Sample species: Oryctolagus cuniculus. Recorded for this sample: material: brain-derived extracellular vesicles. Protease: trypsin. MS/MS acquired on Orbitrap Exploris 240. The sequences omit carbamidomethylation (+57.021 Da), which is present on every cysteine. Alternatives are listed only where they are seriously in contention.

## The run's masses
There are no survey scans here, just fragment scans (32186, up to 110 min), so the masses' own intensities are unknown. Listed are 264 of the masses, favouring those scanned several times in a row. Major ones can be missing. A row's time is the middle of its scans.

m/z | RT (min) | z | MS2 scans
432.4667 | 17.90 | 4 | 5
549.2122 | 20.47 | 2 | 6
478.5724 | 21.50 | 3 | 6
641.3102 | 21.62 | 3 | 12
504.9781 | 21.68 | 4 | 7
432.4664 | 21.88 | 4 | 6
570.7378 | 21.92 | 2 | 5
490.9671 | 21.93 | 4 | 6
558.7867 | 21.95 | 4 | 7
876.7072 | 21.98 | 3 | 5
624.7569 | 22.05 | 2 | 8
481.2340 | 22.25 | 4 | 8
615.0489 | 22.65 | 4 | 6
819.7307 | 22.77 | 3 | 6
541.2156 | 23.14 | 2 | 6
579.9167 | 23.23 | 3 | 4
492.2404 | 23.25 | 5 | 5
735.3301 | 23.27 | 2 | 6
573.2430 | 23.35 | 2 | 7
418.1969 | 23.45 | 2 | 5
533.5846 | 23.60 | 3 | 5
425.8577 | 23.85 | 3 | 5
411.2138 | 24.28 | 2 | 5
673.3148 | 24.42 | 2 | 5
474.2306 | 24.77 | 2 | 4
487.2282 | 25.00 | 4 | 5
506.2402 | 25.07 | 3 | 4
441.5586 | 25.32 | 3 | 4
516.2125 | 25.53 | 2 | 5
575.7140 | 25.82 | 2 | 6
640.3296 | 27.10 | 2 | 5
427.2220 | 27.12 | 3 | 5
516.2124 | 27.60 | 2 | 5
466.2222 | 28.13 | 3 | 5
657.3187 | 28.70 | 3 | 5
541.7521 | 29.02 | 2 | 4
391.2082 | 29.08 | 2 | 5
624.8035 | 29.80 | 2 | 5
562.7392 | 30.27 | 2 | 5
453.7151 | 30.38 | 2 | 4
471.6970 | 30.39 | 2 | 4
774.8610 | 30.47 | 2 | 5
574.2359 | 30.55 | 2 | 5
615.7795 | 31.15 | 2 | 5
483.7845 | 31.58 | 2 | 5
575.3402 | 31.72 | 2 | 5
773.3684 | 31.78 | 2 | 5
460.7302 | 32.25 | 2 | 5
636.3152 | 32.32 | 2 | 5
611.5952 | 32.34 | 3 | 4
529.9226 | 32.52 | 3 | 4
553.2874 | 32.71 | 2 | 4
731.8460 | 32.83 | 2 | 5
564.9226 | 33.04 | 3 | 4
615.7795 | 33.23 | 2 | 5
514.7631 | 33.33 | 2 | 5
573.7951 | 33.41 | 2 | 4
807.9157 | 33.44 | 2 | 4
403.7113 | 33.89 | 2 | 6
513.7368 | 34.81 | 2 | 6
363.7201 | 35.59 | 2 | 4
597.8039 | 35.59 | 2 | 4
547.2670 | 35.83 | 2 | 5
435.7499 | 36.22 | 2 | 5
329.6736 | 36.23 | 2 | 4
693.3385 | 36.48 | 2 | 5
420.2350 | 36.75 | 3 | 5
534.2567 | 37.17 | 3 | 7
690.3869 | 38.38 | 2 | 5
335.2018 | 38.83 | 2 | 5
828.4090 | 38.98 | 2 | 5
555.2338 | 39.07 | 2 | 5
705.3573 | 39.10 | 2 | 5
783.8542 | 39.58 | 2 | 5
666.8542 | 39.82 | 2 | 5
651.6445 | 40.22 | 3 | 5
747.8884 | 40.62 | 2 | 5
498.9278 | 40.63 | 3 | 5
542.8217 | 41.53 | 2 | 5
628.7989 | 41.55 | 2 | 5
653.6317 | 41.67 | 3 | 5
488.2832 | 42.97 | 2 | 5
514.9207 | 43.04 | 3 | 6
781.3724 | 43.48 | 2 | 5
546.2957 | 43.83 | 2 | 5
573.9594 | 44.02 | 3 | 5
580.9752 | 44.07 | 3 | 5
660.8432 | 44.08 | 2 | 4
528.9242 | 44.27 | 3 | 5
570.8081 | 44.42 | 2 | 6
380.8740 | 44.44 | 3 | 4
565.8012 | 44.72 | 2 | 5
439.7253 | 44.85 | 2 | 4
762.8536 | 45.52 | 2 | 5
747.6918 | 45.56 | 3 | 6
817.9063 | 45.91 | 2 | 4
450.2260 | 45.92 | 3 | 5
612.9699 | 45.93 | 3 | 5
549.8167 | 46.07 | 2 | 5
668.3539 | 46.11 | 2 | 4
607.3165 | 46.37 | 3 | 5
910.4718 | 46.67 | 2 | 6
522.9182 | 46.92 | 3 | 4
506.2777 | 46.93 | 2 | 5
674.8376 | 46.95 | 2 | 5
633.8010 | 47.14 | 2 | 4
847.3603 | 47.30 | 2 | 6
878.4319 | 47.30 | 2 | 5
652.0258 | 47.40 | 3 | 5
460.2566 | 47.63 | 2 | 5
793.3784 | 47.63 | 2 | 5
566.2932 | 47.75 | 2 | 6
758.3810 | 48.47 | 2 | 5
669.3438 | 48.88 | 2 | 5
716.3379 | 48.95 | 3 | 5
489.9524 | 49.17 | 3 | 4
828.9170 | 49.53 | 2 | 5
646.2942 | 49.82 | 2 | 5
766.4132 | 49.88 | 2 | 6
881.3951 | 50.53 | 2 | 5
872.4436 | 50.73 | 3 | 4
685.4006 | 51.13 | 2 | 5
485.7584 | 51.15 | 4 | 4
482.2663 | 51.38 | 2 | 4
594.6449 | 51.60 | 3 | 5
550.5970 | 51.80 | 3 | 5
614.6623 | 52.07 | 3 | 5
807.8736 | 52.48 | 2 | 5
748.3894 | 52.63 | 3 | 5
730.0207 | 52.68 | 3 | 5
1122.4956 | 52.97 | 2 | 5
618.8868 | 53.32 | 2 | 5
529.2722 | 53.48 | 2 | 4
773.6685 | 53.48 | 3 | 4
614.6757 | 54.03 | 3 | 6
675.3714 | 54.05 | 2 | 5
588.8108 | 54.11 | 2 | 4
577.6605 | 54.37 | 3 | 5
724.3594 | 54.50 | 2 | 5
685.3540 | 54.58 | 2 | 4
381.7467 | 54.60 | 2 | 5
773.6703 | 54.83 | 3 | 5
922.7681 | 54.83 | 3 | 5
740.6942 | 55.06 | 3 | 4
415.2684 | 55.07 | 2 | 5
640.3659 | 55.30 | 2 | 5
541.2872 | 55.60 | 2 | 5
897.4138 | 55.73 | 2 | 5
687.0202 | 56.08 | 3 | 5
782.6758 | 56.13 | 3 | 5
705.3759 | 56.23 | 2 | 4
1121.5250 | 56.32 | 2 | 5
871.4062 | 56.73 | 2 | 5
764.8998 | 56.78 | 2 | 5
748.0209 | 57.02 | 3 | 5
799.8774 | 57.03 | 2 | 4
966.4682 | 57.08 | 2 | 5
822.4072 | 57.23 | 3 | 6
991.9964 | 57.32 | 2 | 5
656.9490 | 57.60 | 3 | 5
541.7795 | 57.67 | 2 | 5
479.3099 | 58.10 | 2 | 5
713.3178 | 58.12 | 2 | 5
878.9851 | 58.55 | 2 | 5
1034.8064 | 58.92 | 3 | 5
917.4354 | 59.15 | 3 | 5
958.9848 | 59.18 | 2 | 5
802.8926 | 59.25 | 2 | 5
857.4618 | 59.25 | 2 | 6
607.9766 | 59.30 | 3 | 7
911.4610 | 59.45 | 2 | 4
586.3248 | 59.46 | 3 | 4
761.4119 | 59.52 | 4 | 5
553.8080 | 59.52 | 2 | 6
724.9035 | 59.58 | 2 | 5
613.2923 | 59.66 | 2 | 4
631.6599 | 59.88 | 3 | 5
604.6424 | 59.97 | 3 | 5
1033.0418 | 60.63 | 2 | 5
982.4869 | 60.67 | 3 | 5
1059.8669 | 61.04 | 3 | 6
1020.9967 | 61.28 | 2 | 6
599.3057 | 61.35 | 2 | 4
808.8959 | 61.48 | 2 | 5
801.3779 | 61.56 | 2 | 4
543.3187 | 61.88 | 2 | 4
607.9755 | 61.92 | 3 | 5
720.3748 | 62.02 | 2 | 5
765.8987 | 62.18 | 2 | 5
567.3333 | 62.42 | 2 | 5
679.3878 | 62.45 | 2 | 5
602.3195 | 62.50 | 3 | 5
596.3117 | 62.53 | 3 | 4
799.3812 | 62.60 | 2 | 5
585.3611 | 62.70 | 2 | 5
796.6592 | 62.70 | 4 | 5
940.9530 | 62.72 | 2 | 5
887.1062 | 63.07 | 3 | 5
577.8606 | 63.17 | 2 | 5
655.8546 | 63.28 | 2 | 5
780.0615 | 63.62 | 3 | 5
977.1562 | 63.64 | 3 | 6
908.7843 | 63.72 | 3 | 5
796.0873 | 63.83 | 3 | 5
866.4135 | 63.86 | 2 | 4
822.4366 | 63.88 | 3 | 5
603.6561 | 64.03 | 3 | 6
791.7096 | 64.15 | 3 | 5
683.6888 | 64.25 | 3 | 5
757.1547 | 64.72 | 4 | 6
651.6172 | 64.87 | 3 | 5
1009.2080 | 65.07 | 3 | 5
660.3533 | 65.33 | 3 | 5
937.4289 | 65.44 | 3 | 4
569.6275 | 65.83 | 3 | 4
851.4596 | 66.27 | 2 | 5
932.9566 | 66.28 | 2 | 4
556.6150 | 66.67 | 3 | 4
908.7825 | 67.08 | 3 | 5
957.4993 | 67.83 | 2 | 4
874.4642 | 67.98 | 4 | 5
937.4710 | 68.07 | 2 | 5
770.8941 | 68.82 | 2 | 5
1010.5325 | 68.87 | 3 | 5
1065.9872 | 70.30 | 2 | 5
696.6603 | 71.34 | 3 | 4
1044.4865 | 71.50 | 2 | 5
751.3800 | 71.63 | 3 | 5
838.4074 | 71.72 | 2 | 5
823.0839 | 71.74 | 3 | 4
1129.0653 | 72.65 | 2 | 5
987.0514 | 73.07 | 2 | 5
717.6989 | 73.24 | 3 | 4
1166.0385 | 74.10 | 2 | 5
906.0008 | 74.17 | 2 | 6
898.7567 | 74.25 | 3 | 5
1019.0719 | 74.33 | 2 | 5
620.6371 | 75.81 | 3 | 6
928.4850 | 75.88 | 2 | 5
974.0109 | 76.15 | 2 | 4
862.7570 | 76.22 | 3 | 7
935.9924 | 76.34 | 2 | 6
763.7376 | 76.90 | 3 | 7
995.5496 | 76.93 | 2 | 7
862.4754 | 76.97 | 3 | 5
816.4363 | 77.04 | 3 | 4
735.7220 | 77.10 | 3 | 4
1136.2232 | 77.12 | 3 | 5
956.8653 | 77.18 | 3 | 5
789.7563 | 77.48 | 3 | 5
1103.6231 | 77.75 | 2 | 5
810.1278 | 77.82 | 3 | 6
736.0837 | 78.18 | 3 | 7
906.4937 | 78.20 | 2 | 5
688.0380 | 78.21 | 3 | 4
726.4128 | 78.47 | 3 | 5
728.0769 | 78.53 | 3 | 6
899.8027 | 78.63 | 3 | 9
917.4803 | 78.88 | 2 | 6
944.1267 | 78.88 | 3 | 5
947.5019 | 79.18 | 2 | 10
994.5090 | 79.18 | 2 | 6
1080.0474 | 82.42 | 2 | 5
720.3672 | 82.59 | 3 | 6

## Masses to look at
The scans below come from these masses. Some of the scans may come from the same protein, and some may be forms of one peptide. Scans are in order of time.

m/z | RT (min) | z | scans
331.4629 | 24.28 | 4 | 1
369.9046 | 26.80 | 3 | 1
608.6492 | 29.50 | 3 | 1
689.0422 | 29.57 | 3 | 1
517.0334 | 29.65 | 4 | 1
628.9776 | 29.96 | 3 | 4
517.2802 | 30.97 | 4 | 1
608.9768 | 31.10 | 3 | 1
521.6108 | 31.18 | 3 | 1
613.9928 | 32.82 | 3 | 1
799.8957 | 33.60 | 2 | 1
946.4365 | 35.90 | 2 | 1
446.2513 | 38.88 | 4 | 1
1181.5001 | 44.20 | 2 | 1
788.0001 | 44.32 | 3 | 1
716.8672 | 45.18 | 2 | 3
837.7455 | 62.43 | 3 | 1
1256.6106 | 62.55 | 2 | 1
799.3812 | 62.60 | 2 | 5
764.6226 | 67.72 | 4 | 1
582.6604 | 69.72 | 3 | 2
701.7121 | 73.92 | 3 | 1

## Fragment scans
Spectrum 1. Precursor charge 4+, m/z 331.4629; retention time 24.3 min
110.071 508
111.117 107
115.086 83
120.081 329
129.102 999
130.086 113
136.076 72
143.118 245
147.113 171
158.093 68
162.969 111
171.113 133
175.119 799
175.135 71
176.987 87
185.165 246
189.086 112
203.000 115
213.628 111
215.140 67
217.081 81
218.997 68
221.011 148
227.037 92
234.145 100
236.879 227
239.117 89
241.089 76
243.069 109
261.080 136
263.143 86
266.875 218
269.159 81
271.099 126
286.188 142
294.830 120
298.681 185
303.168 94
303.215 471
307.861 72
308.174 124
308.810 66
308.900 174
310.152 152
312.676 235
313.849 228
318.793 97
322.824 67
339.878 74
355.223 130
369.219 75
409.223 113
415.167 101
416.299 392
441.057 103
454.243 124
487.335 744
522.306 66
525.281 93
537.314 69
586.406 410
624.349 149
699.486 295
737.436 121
Proposed sequence: SKTHAVLVALKR
Est. probability: 0.98
Interpreted peaks: 175.12 is y1, 487.34 is y4, 110.07 is immonium H, 303.22 is y2, 586.41 is y5, 416.30 is y3, 699.49 is y6, 143.12 is int AV-CO, 312.68 is b6 2+, 310.15 is int THA, 624.35 is b6, 286.19 is y2-NH3, 171.11 is int AV, 308.17 is int HAV, 454.24 is b4, 737.44 is b7, 409.22 is int THAV, 525.28 is b5, 239.12 is int TH, 263.14 is b5 2+, 369.22 is b7 2+, 158.09 is y1-NH3

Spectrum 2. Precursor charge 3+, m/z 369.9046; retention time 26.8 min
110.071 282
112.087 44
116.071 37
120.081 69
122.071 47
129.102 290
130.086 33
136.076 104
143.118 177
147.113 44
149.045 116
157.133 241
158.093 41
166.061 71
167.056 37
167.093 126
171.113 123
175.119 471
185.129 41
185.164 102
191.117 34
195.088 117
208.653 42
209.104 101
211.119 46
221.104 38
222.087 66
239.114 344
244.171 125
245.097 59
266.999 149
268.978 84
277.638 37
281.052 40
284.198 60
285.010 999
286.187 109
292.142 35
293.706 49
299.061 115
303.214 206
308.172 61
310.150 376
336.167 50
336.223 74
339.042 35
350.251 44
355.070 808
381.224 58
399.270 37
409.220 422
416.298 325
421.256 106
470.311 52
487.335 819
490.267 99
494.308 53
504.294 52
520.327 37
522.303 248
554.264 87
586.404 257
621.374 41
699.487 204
Compared with scan 1, this peptide measures about 215.13 Da lighter. Shared peaks include that scan's y1, y2, y3, y4, y5 and y6. Shifted by that mass: scan 1's b4 to 239.11 (b2 here), b5 to 310.15 (b3 here), b6 to 409.22 (b4 here), b7 to 522.30 (b5 here).
Proposed sequence: THAVLVALKR
Est. probability: 0.99
Interpreted peaks: 487.34 is y4, 175.12 is y1, 409.22 is b4, 310.15 is b3, 239.11 is b2, 416.30 is y3, 110.07 is immonium H, 586.40 is y5, 522.30 is b5, 157.13 is int AL-CO, 303.21 is y2, 699.49 is y6, 143.12 is int AV-CO, 244.17 is y4 2+, 171.11 is int AV, 286.19 is y2-NH3, 421.26 is int HAVL, 209.10 is int HA, 336.22 is y9 3+, 308.17 is int HAV, 284.20 is int AVL, 381.22 is a4, 494.31 is a5, 470.31 is y4-NH3, 504.29 is b5-H2O, 293.71 is y5 2+, 211.12 is a2, 350.25 is y6 2+, 112.09 is immonium R-NH3, 208.65 is y3 2+, 158.09 is y1-NH3, 621.37 is b6, 185.13 is int AL, 221.10 is b2-H2O, 399.27 is y3-NH3, 292.14 is b3-H2O

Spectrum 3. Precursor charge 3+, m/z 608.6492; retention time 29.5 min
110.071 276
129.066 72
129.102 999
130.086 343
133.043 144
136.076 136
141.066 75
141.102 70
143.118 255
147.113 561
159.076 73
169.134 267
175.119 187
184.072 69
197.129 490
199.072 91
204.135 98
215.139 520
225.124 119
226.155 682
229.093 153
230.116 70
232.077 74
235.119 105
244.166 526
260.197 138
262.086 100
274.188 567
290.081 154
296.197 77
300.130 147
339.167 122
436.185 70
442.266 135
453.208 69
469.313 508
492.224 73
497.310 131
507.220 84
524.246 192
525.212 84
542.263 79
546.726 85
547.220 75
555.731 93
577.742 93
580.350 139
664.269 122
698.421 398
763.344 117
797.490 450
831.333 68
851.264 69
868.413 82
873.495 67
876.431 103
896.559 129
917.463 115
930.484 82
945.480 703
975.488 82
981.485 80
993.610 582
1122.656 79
Proposed sequence: ELNNACEPVVTQPKPK
Est. probability: 0.99
Interpreted peaks: 129.10 is y1-H2O, 226.16 is y2-H2O, 993.61 is y9, 147.11 is y1, 244.17 is y2, 215.14 is a2, 469.31 is y4, 797.49 is y7, 698.42 is y6, 130.09 is y1-NH3, 524.25 is b5-H2O, 300.13 is int NNA, 133.04 is immonium C(cam), 580.35 is y5-NH3, 497.31 is y9 2+, 896.56 is y8, 339.17 is b3-H2O, 225.12 is b2-H2O, 542.26 is b5, 1122.66 is y10, 296.20 is int PVV, 453.21 is b4-H2O, 831.33 is b7

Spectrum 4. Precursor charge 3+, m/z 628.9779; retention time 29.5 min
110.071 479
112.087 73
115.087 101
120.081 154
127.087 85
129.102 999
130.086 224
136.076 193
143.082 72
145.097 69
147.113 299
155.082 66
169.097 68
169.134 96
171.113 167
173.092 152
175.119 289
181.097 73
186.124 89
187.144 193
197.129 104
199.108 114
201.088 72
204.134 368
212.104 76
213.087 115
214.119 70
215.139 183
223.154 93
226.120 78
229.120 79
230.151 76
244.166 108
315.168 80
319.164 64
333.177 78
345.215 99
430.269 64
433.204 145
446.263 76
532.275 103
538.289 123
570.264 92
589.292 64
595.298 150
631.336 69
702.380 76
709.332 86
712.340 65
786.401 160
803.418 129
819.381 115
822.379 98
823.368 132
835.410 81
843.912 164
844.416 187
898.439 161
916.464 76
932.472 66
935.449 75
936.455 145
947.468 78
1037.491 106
Proposed sequence: TPN[+0.9840]GPNLDKKEEDLEGK
Est. probability: 0.98
Interpreted peaks: 129.10 is y1-H2O, 204.13 is y2, 147.11 is y1, 130.09 is y1-NH3, 844.42 is y15 2+ isotope, 171.11 is a2, 843.91 is y15 2+, 786.40 is y14 2+, 595.30 is y16 3+, 538.29 is y9 2+, 819.38 is y7, 199.11 is b2, 186.12 is y2-H2O, 315.17 is y3-H2O, 947.47 is y8, 333.18 is y3, 446.26 is y4, 181.10 is b2-H2O, 589.29 is b11-H2O 2+

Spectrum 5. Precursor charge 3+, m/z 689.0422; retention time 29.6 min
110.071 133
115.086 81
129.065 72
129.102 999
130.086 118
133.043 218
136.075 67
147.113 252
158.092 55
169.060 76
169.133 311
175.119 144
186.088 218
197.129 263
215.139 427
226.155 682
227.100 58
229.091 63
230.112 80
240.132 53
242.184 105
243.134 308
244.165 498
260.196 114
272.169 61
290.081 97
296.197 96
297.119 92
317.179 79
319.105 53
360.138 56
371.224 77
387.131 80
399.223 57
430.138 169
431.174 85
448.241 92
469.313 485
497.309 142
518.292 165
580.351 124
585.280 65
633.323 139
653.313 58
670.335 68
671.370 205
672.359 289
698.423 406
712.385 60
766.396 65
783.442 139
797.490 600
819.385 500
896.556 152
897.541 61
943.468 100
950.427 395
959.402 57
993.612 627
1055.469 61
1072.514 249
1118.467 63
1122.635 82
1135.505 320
Against scan 3, the neutral mass is about 241.18 Da heavier. Shared peaks include that scan's y2, y4, y6, y7, y8, y9, y9 2+ and y10. Shifted by that mass: that scan's b5 to 783.44 (b7 here), b7 to 1072.51 (b9 here).
Proposed sequence: IKELNNACEPVVTQPKPK
Est. probability: 0.99
Interpreted peaks: 129.10 is y1-H2O, 226.16 is y2-H2O, 993.61 is y9, 797.49 is y7, 244.17 is y2, 469.31 is y4, 698.42 is y6, 147.11 is y1, 1072.51 is b9, 133.04 is immonium C(cam), 896.56 is y8, 497.31 is y9 2+, 633.32 is y11-NH3 2+, 783.44 is b7, 580.35 is b5-H2O, 130.09 is y1-NH3, 242.18 is b2, 943.47 is b8, 296.20 is int PVV, 1122.64 is y10, 387.13 is int CEP, 371.22 is b3, 585.28 is b10 2+, 766.40 is b7-NH3, 1055.47 is b9-NH3, 712.39 is b6
Probable co-eluting peptide: LEGQMGEDGNSIK [z=2] - 243.13 is b2, 260.20 is y2, 518.29 is y5, 819.39 is y8, 950.43 is y9, 1135.51 is y11

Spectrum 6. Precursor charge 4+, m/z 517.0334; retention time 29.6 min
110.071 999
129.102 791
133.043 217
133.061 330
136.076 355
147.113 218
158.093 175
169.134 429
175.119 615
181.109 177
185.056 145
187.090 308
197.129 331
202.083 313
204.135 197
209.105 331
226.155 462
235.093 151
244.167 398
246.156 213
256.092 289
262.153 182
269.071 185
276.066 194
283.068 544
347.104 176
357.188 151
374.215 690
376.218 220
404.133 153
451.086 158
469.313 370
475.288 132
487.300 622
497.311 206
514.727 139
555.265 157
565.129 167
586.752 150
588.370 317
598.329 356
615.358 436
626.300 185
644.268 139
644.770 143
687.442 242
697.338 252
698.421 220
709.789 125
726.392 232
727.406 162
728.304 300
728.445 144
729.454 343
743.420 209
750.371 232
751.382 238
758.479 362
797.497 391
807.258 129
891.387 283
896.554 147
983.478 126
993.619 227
Same neutral mass as scan 5, at another charge and at about the same time. Shared peaks include that scan's y1, y2, y4, y6, y7, y8, y9 and y9 2+.
Proposed sequence: IKELNNACEPVVTQPKPK
Est. probability: 0.90
Interpreted peaks: 129.10 is y1-H2O, 226.16 is y2-H2O, 244.17 is y2, 797.50 is y7, 469.31 is y4, 993.62 is y9, 698.42 is y6, 147.11 is y1, 133.04 is immonium C(cam), 497.31 is y9 2+, 626.30 is b11-NH3 2+, 896.55 is y8

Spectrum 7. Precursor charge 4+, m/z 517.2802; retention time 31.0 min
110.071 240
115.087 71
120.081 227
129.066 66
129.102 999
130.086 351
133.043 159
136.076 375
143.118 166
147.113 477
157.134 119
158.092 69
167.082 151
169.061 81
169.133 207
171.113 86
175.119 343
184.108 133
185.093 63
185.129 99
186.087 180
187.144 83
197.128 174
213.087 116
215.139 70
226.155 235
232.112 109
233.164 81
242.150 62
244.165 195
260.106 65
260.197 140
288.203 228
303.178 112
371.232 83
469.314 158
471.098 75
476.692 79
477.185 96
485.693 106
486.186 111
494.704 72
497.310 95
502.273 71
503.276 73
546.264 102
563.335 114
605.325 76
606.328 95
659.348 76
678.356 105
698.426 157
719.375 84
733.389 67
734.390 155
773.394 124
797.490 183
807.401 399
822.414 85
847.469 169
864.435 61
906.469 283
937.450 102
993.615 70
Relative to scan 5, this peptide measures about 0.99 Da heavier. Shared peaks include that scan's b3, y1, y2, y4, y6, y7, y9 and y9 2+.
Proposed sequence: IKELN[+0.9840]NACEPVVTQPKPK
Est. probability: 0.60
Close rivals: IKELNNACEPVVTQPKPK at M+1 (0.20); IKELNN[+0.9840]ACEPVVTQPKPK (0.10)
Deamidation and a 13C precursor both add about 1 Da.
Interpreted peaks (top candidate): 129.10 is y1-H2O, 147.11 is y1, 130.09 is y1-NH3, 226.16 is y2-H2O, 244.17 is y2, 797.49 is y7, 133.04 is immonium C(cam), 469.31 is y4, 698.43 is y6, 734.39 is y13 2+, 497.31 is y9 2+, 371.23 is b3, 993.62 is y9

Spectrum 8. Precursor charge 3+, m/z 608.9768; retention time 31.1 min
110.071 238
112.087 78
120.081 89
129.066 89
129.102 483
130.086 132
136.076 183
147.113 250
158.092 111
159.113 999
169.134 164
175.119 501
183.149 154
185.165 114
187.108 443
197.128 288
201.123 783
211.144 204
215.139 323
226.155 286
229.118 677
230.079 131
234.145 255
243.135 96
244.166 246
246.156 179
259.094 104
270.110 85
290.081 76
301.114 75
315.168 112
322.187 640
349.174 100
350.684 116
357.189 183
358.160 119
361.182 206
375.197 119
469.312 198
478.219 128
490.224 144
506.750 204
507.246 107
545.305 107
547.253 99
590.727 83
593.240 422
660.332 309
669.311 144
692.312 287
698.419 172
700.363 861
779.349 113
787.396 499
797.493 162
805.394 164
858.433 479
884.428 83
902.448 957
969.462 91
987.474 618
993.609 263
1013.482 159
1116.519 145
Compared with scan 3, this peptide measures about 0.98 Da heavier. Shared peaks include that scan's y1, y2, y4, y6, y7 and y9.
Proposed sequence: ELN[+0.9840]NACEPVVTQPKPK
Est. probability: 0.70
Close rivals: ELNN[+0.9840]ACEPVVTQPKPK (0.20)
Interpreted peaks (top candidate): 129.10 is y1-H2O, 215.14 is a2, 226.16 is y2-H2O, 993.61 is y9, 147.11 is y1, 244.17 is y2, 469.31 is y4, 698.42 is y6, 797.49 is y7, 130.09 is y1-NH3, 358.16 is b3, 243.14 is b2

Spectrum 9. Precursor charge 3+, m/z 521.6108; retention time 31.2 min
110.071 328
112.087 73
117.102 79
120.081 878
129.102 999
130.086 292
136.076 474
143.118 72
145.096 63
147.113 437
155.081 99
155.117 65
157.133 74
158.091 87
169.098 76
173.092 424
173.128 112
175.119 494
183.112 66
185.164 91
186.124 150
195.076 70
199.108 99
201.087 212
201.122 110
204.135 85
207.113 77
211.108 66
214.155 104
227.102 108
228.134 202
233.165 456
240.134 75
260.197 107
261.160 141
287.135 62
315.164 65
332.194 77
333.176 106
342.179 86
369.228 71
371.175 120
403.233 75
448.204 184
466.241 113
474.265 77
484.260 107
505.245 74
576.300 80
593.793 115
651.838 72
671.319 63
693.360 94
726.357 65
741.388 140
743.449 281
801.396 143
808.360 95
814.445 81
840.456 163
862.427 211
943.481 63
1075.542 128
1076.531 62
Proposed sequence: FIVQNVSAQKDGEK
Est. probability: 0.98
Interpreted peaks: 129.10 is y1-H2O, 120.08 is immonium F, 233.17 is a2, 147.11 is y1, 130.09 is y1-NH3, 862.43 is y8, 448.20 is y4, 261.16 is b2, 1075.54 is y10, 593.79 is y11-NH3 2+, 333.18 is y3, 342.18 is int VQN, 576.30 is y5, 651.84 is y12 2+, 315.16 is y3-H2O, 943.48 is y9-H2O, 287.14 is int SAQ

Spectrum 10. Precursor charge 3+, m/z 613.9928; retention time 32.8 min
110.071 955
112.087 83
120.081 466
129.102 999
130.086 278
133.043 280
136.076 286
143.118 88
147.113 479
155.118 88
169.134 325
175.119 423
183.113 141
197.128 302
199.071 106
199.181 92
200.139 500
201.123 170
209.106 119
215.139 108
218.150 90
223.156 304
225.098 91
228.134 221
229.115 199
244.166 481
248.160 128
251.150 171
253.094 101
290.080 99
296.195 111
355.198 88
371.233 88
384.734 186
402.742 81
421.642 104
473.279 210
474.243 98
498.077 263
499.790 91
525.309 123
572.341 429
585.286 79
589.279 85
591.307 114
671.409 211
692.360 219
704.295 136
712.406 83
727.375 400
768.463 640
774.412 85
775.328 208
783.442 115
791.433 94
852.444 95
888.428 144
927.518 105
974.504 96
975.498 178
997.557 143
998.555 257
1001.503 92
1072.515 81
Relative to scan 6, this peptide measures about 225.15 Da lighter. Shared peaks include that scan's y1 and y2. Moved by the same mass, divided by the ion's charge: that scan's y6 to 473.28 (y4 here), y7 to 572.34 (y5 here), y8 to 671.41 (y6 here), y9 to 768.46 (y7 here), y9 2+ to 384.73 (y7 2+ here).
Proposed sequence: IKELNNACEPVVTQPK
Est. probability: 0.99
Interpreted peaks: 129.10 is y1-H2O, 768.46 is y7, 244.17 is y2, 147.11 is y1, 572.34 is y5, 133.04 is immonium C(cam), 130.09 is y1-NH3, 228.13 is y4-H2O 2+, 671.41 is y6, 473.28 is y4, 384.73 is y7 2+, 783.44 is b7, 296.20 is int PVV, 371.23 is b3, 355.20 is y3-NH3, 712.41 is b6, 1072.52 is b9, 585.29 is b10 2+

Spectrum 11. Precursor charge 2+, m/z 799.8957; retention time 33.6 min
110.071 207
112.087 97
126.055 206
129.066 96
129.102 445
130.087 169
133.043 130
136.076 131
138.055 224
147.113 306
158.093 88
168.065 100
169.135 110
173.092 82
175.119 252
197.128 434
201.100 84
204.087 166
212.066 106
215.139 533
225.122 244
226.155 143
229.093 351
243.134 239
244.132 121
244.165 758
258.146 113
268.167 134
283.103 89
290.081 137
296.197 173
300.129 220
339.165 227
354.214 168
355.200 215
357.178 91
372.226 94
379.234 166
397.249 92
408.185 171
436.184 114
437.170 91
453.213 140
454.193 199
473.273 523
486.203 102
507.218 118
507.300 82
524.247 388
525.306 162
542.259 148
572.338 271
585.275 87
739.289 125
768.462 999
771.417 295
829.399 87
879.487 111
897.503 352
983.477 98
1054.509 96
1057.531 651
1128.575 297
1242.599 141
Against scan 3, this peptide measures about 225.15 Da lighter. Recurring here: scan 3's b5, y1 and y2. Shifted by that mass: scan 3's y6 to 473.27 (y4 here), y7 to 572.34 (y5 here), y9 to 768.46 (y7 here), y10 to 897.50 (y8 here).
Proposed sequence: ELNNACEPVVTQPK
Est. probability: 0.99
Interpreted peaks: 768.46 is y7, 244.17 is y2, 1057.53 is y9, 215.14 is a2, 473.27 is y4, 129.10 is y1-H2O, 197.13 is int PV, 524.25 is b5-H2O, 897.50 is y8, 229.09 is int NN, 147.11 is y1, 1128.58 is y10, 572.34 is y5, 225.12 is b2-H2O, 243.13 is b2, 339.17 is b3-H2O, 300.13 is int NNA, 355.20 is y3-NH3, 454.19 is b4-NH3, 296.20 is int PVV, 130.09 is y1-NH3, 354.21 is y3-H2O, 525.31 is int PVVTQ, 542.26 is b5, 226.16 is y2-H2O, 1242.60 is y11, 453.21 is b4-H2O, 290.08 is int CE, 133.04 is immonium C(cam), 879.49 is y8-H2O, 169.14 is int PV-CO, 486.20 is int CEPV, 372.23 is y3, 357.18 is b3, 201.10 is int NN-CO

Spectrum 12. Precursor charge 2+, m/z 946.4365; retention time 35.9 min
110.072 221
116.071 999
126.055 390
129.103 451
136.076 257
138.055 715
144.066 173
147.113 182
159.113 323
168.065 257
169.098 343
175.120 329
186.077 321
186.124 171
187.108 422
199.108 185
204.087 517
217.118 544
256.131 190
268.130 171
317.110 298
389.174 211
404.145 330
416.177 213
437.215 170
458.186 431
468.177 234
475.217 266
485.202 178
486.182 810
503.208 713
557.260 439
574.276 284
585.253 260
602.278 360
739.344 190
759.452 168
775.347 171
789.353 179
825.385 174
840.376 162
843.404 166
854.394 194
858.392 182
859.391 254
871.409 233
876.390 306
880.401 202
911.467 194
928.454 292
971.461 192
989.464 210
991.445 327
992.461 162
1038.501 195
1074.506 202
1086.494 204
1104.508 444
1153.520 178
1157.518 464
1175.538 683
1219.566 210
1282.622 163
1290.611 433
Proposed sequence: VSSDNVADLHDKYSGSTP
Est. probability: 0.99
Interpreted peaks: 116.07 is y1, 486.18 is b5-NH3, 503.21 is b5, 217.12 is y2, 1290.61 is y12, 187.11 is b2, 602.28 is b6, 169.10 is b2-H2O, 404.15 is int SSDN, 991.45 is y9, 159.11 is a2, 317.11 is int SDN, 475.22 is a5, 585.25 is b6-NH3, 136.08 is immonium Y, 110.07 is immonium H, 416.18 is int SDNV, 389.17 is b4, 1219.57 is y11, 880.40 is b17-NH3 2+, 1038.50 is b10, 854.39 is y8, 256.13 is b3-H2O, 199.11 is y2-H2O, 485.20 is b5-H2O, 1153.52 is b11, 437.22 is int ADLH

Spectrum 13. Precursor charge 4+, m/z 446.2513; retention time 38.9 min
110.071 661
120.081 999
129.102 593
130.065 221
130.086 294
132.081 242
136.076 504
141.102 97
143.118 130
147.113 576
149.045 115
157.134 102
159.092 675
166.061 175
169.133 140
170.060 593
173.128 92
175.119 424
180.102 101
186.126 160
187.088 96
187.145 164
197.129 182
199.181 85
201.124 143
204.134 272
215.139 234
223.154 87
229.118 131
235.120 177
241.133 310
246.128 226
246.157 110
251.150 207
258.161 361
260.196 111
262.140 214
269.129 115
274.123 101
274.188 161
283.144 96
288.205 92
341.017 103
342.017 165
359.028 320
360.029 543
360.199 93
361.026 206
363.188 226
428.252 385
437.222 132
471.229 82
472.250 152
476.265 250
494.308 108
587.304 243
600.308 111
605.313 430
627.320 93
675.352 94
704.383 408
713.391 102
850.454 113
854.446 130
Proposed sequence: LIHPVMIQHIQPEAR
Est. probability: 0.90
Interpreted peaks: 110.07 is immonium H, 175.12 is y1, 472.25 is y4, 850.45 is y7, 600.31 is y5, 246.16 is y2, 713.39 is y6, 199.18 is a2

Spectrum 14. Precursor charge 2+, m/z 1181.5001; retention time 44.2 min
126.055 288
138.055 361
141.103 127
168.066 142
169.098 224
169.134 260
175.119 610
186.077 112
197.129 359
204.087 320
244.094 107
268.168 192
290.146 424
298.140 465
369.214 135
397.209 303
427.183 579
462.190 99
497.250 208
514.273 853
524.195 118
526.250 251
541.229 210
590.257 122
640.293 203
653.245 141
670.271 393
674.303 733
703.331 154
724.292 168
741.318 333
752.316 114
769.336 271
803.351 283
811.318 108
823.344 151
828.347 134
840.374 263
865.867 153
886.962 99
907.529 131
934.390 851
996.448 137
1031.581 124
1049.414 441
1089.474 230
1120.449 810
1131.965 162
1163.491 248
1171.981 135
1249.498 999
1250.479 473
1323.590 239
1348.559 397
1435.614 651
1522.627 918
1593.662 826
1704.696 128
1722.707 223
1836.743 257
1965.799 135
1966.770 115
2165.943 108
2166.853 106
Proposed sequence: VPAEENEASSVEADMECPNQR
Est. probability: 0.99
Interpreted peaks: 1249.50 is y10, 1522.63 is y13, 514.27 is y4, 934.39 is y7, 1593.66 is y14, 1120.45 is y9, 674.30 is y5, 1435.61 is y12, 175.12 is y1, 427.18 is int PAEE, 298.14 is int PAE, 1049.41 is y8, 1348.56 is y11, 670.27 is int PAEENE, 197.13 is b2, 397.21 is b4, 803.35 is y6, 769.34 is b7, 840.37 is b8, 169.13 is a2, 1836.74 is y16, 526.25 is b5, 169.10 is int PA, 1722.71 is y15, 541.23 is int PAEEN, 497.25 is y4-NH3, 640.29 is b6, 268.17 is b3, 1131.97 is y20 2+, 823.34 is b8-NH3, 1965.80 is y17, 369.21 is a4, 1704.70 is y15-H2O, 141.10 is int PA-CO, 752.32 is b7-NH3, 244.09 is int EN

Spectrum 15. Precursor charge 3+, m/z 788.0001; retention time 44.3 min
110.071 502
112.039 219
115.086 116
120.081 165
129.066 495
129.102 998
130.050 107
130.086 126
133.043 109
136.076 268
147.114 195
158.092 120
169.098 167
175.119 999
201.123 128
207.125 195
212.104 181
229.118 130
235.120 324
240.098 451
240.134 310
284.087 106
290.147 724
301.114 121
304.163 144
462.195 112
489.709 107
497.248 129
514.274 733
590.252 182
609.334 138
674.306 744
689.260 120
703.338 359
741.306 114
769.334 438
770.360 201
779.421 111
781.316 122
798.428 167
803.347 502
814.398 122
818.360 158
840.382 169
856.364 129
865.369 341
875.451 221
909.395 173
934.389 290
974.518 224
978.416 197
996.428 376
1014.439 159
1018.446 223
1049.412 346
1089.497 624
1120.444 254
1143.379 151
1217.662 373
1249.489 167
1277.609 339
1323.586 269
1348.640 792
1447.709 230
The same neutral mass as scan 14, at another charge and at about the same time. Recurring here: that scan's y1, y4, y5, y6, y7, y8, y9 and y10.
Proposed sequence: VPAEENEASSVEADMECPNQR
Est. probability: 0.99
Interpreted peaks: 175.12 is y1, 674.31 is y5, 514.27 is y4, 803.35 is y6, 769.33 is b7, 996.43 is b10-H2O, 1049.41 is y8, 934.39 is y7, 1120.44 is y9, 909.40 is b9-H2O, 840.38 is b8, 1249.49 is y10, 1014.44 is b10, 497.25 is y4-NH3, 158.09 is y1-NH3, 133.04 is immonium C(cam)
Probable co-eluting peptide: KVAGMDVELTVEER [z=2] - 304.16 is y2, 875.45 is y7, 974.52 is y8, 1277.61 is y11, 1348.64 is y12, 1447.71 is y13

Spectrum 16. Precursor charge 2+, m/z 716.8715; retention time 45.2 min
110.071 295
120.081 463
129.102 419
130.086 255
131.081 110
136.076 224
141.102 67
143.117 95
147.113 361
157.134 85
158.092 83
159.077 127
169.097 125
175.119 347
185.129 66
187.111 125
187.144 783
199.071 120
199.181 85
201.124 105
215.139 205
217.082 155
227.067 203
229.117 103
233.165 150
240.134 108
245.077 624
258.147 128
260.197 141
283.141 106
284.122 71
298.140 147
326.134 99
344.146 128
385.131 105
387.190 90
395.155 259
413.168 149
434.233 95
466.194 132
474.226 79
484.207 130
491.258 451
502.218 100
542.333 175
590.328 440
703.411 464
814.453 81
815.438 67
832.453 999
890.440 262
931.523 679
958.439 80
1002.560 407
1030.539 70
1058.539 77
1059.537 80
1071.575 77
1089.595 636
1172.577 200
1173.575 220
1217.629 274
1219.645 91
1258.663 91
Proposed sequence: EDVSAVEIVGGTTR
Est. probability: 0.99
Interpreted peaks: 832.45 is y8, 931.52 is y9, 1089.60 is y11, 245.08 is b2, 703.41 is y7, 491.26 is y5, 590.33 is y6, 1002.56 is y10, 175.12 is y1, 227.07 is b2-H2O, 217.08 is a2, 413.17 is b4-H2O, 484.21 is b5-H2O, 258.15 is int VSA, 344.15 is b3, 159.08 is int SA, 131.08 is int SA-CO, 240.13 is int VSA-H2O, 201.12 is int VE-CO, 229.12 is int VE, 502.22 is b5, 326.13 is b3-H2O, 434.23 is y4, 387.19 is int SAVE, 158.09 is y1-NH3, 1071.58 is y11-H2O

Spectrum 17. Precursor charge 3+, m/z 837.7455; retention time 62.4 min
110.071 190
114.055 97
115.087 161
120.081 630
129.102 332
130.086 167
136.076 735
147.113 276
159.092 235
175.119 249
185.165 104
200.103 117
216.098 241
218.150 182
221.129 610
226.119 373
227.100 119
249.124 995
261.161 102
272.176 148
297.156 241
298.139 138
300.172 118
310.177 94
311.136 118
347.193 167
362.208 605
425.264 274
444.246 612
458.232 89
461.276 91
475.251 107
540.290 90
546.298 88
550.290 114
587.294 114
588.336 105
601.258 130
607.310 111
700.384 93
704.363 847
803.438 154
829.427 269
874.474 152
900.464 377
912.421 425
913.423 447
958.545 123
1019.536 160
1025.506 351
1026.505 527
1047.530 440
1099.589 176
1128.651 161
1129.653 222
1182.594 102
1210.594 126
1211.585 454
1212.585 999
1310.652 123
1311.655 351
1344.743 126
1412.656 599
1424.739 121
Proposed sequence: RGPFELEAFYSDPQAVPYPEAK
Est. probability: 0.99
Interpreted peaks: 704.36 is y6, 136.08 is immonium Y, 120.08 is immonium F, 444.25 is y4, 1412.66 is b12, 1047.53 is b9, 900.46 is b8, 1025.51 is b18-H2O 2+, 129.10 is y1-H2O, 147.11 is y1, 829.43 is b7, 297.16 is int PQA, 218.15 is y2, 1099.59 is y10, 347.19 is y3, 130.09 is y1-NH3, 1019.54 is a9, 803.44 is y7, 874.47 is y8, 298.14 is int PEA, 1210.59 is b10, 550.29 is y10 2+, 587.29 is b5, 607.31 is y5, 1182.59 is a10, 700.38 is b6
Probable co-eluting peptide: TFLVWINEEDHLR [z=2] - 175.12 is y1, 249.12 is b2, 362.21 is b3, 425.26 is y3, 461.28 is b4, 540.29 is y4, 912.42 is y7, 1211.59 is y9, 1310.65 is y10

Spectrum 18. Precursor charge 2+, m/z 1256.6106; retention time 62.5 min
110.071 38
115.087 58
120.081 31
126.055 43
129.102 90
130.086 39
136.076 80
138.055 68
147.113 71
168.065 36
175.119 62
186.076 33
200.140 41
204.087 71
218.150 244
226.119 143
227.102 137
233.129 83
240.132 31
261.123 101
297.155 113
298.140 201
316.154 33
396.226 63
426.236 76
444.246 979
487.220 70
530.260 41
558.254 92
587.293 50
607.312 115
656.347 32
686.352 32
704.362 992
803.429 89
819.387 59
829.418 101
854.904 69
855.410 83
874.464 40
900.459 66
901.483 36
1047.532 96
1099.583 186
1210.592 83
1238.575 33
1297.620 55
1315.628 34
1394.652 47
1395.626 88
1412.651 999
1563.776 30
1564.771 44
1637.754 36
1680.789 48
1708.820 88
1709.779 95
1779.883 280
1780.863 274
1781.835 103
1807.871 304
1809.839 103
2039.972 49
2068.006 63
Proposed sequence: RGPFELEAFYSDPQAVPYPEAK at M+1
Est. probability: 0.99
Interpreted peaks: 1412.65 is b12, 704.36 is y6, 444.25 is y4, 1807.87 is b16, 1779.88 is a16, 218.15 is y2, 298.14 is int PEA, 1099.58 is y10, 226.12 is int PQ, 227.10 is int PE, 607.31 is y5, 297.16 is int PQA, 829.42 is b7, 261.12 is int PY, 1047.53 is b9, 558.25 is int PYPEA, 129.10 is y1-H2O, 803.43 is y7, 1708.82 is b15, 1395.63 is b12-NH3, 233.13 is int PY-CO, 1210.59 is b10, 855.41 is b15 2+ isotope, 136.08 is immonium Y, 426.24 is y4-H2O, 147.11 is y1, 487.22 is int PYPE, 854.90 is b15 2+, 900.46 is b8, 2068.01 is b18, 396.23 is int PQAV, 819.39 is b14 2+, 1297.62 is b11, 587.29 is b5, 1394.65 is b12-H2O, 200.14 is y2-H2O, 874.46 is y8, 130.09 is y1-NH3, 1637.75 is b14, 686.35 is y6-H2O, 120.08 is immonium F

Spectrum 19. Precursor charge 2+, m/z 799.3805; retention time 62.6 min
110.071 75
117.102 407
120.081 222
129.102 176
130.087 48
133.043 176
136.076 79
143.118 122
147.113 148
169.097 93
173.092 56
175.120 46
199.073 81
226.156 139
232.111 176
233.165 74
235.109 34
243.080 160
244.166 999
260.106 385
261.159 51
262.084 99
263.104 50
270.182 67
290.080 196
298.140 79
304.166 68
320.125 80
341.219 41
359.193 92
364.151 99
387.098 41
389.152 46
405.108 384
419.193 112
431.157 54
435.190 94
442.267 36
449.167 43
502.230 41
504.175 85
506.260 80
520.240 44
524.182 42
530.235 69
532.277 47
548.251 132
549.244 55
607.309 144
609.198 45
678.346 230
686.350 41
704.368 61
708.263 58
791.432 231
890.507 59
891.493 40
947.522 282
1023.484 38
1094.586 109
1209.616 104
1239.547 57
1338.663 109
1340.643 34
Proposed sequence: unknown

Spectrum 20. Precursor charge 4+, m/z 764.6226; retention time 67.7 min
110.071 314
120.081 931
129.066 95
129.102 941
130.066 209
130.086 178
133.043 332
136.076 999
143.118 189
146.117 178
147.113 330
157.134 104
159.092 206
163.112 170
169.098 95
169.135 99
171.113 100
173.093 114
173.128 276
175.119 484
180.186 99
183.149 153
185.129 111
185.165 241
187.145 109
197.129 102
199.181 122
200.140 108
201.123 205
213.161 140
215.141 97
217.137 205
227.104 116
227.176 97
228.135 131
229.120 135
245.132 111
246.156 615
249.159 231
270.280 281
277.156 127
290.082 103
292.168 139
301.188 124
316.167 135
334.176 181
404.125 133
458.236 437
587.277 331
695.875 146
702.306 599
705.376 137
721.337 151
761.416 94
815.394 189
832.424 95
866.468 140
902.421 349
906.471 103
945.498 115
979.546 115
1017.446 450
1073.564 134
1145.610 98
Proposed sequence: no confident match

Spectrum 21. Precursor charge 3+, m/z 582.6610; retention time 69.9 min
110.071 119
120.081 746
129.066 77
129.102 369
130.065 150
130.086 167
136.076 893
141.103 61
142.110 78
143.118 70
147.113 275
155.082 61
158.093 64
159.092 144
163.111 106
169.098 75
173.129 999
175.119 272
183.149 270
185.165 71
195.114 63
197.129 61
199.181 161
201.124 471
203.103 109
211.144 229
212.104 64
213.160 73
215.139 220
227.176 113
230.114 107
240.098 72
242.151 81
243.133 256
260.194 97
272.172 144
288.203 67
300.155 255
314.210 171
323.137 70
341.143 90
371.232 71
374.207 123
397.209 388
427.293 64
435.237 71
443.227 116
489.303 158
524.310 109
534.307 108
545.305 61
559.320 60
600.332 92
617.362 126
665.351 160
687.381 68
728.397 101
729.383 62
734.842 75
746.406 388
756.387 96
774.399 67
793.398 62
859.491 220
Proposed sequence: IEAPLYSLLEQTQLK
Est. probability: 0.99
Interpreted peaks: 136.08 is immonium Y, 746.41 is y6, 129.10 is y1-H2O, 147.11 is y1, 243.13 is b2, 215.14 is a2, 859.49 is y7, 314.21 is int SLL, 130.09 is y1-NH3, 489.30 is y4, 617.36 is y5, 374.21 is int PLY, 524.31 is b5, 728.40 is y6-H2O, 260.19 is y2, 756.39 is b7-H2O, 600.33 is y5-NH3, 371.23 is y3-NH3, 687.38 is b6, 774.40 is b7, 729.38 is y6-NH3

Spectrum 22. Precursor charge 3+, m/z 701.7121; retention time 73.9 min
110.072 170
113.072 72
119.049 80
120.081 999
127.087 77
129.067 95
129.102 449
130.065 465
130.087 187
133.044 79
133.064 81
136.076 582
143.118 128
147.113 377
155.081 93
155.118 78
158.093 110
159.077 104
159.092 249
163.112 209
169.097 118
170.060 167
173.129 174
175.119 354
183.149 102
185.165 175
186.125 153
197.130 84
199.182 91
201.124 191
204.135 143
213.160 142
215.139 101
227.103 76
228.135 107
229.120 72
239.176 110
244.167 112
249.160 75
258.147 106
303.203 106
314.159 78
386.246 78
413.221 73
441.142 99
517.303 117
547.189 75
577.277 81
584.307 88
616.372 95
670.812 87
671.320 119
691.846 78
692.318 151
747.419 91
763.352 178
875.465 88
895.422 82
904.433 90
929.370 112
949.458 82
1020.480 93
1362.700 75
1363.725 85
Proposed sequence: no confident match

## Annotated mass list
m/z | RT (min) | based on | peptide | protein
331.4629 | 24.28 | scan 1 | SKTHAVLVALKR | PSMA1
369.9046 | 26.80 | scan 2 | THAVLVALKR | PSMA1
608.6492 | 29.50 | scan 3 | ELNNACEPVVTQPKPK | HSPH1
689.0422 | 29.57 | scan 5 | IKELNNACEPVVTQPKPK | HSPH1
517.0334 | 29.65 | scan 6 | IKELNNACEPVVTQPKPK | HSPH1
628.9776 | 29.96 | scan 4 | TPN[+0.9840]GPNLDKKEEDLEGK | HSPH1
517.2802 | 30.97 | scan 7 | IKELN[+0.9840]NACEPVVTQPKPK (uncertain) | HSPH1
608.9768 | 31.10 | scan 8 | ELN[+0.9840]NACEPVVTQPKPK (uncertain) | HSPH1
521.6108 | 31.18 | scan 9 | FIVQNVSAQKDGEK | HSPH1
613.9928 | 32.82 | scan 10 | IKELNNACEPVVTQPK | HSPH1
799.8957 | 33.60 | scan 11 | ELNNACEPVVTQPK | HSPH1
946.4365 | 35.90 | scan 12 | VSSDNVADLHDKYSGSTP | PSMB5
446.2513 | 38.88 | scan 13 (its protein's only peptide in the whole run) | LIHPVMIQHIQPEAR | HEXD (rests on one peptide)
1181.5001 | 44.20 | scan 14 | VPAEENEASSVEADMECPNQR | HSPH1
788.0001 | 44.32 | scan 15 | VPAEENEASSVEADMECPNQR | HSPH1
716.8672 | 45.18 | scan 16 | EDVSAVEIVGGTTR | HSPH1
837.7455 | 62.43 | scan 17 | RGPFELEAFYSDPQAVPYPEAK | HSPH1
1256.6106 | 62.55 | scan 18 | RGPFELEAFYSDPQAVPYPEAK at M+1 | HSPH1
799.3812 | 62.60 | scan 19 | unknown | -
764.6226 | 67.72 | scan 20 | unknown | -
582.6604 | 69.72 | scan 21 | IEAPLYSLLEQTQLK | HSPH1
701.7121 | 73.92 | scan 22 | unknown | -

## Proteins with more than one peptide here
- Scans 1 and 2: 2 peptides of Proteasome subunit alpha type (PSMA1, G1SDA8). These scans cover residues 40-51 of its 263 residues.
- Scans 3, 4, 5, 6, 7, 8, 9, 10, 11, 14, 15, 16, 17, 18 and 21: 10 peptides of Heat shock protein 105 kDa (HSPH1, A0A5F9CER0). These scans cover residues 317-331, 333-346, 437-458, 462-475, 501-521, 790-807 and 816-832 of its 869 residues.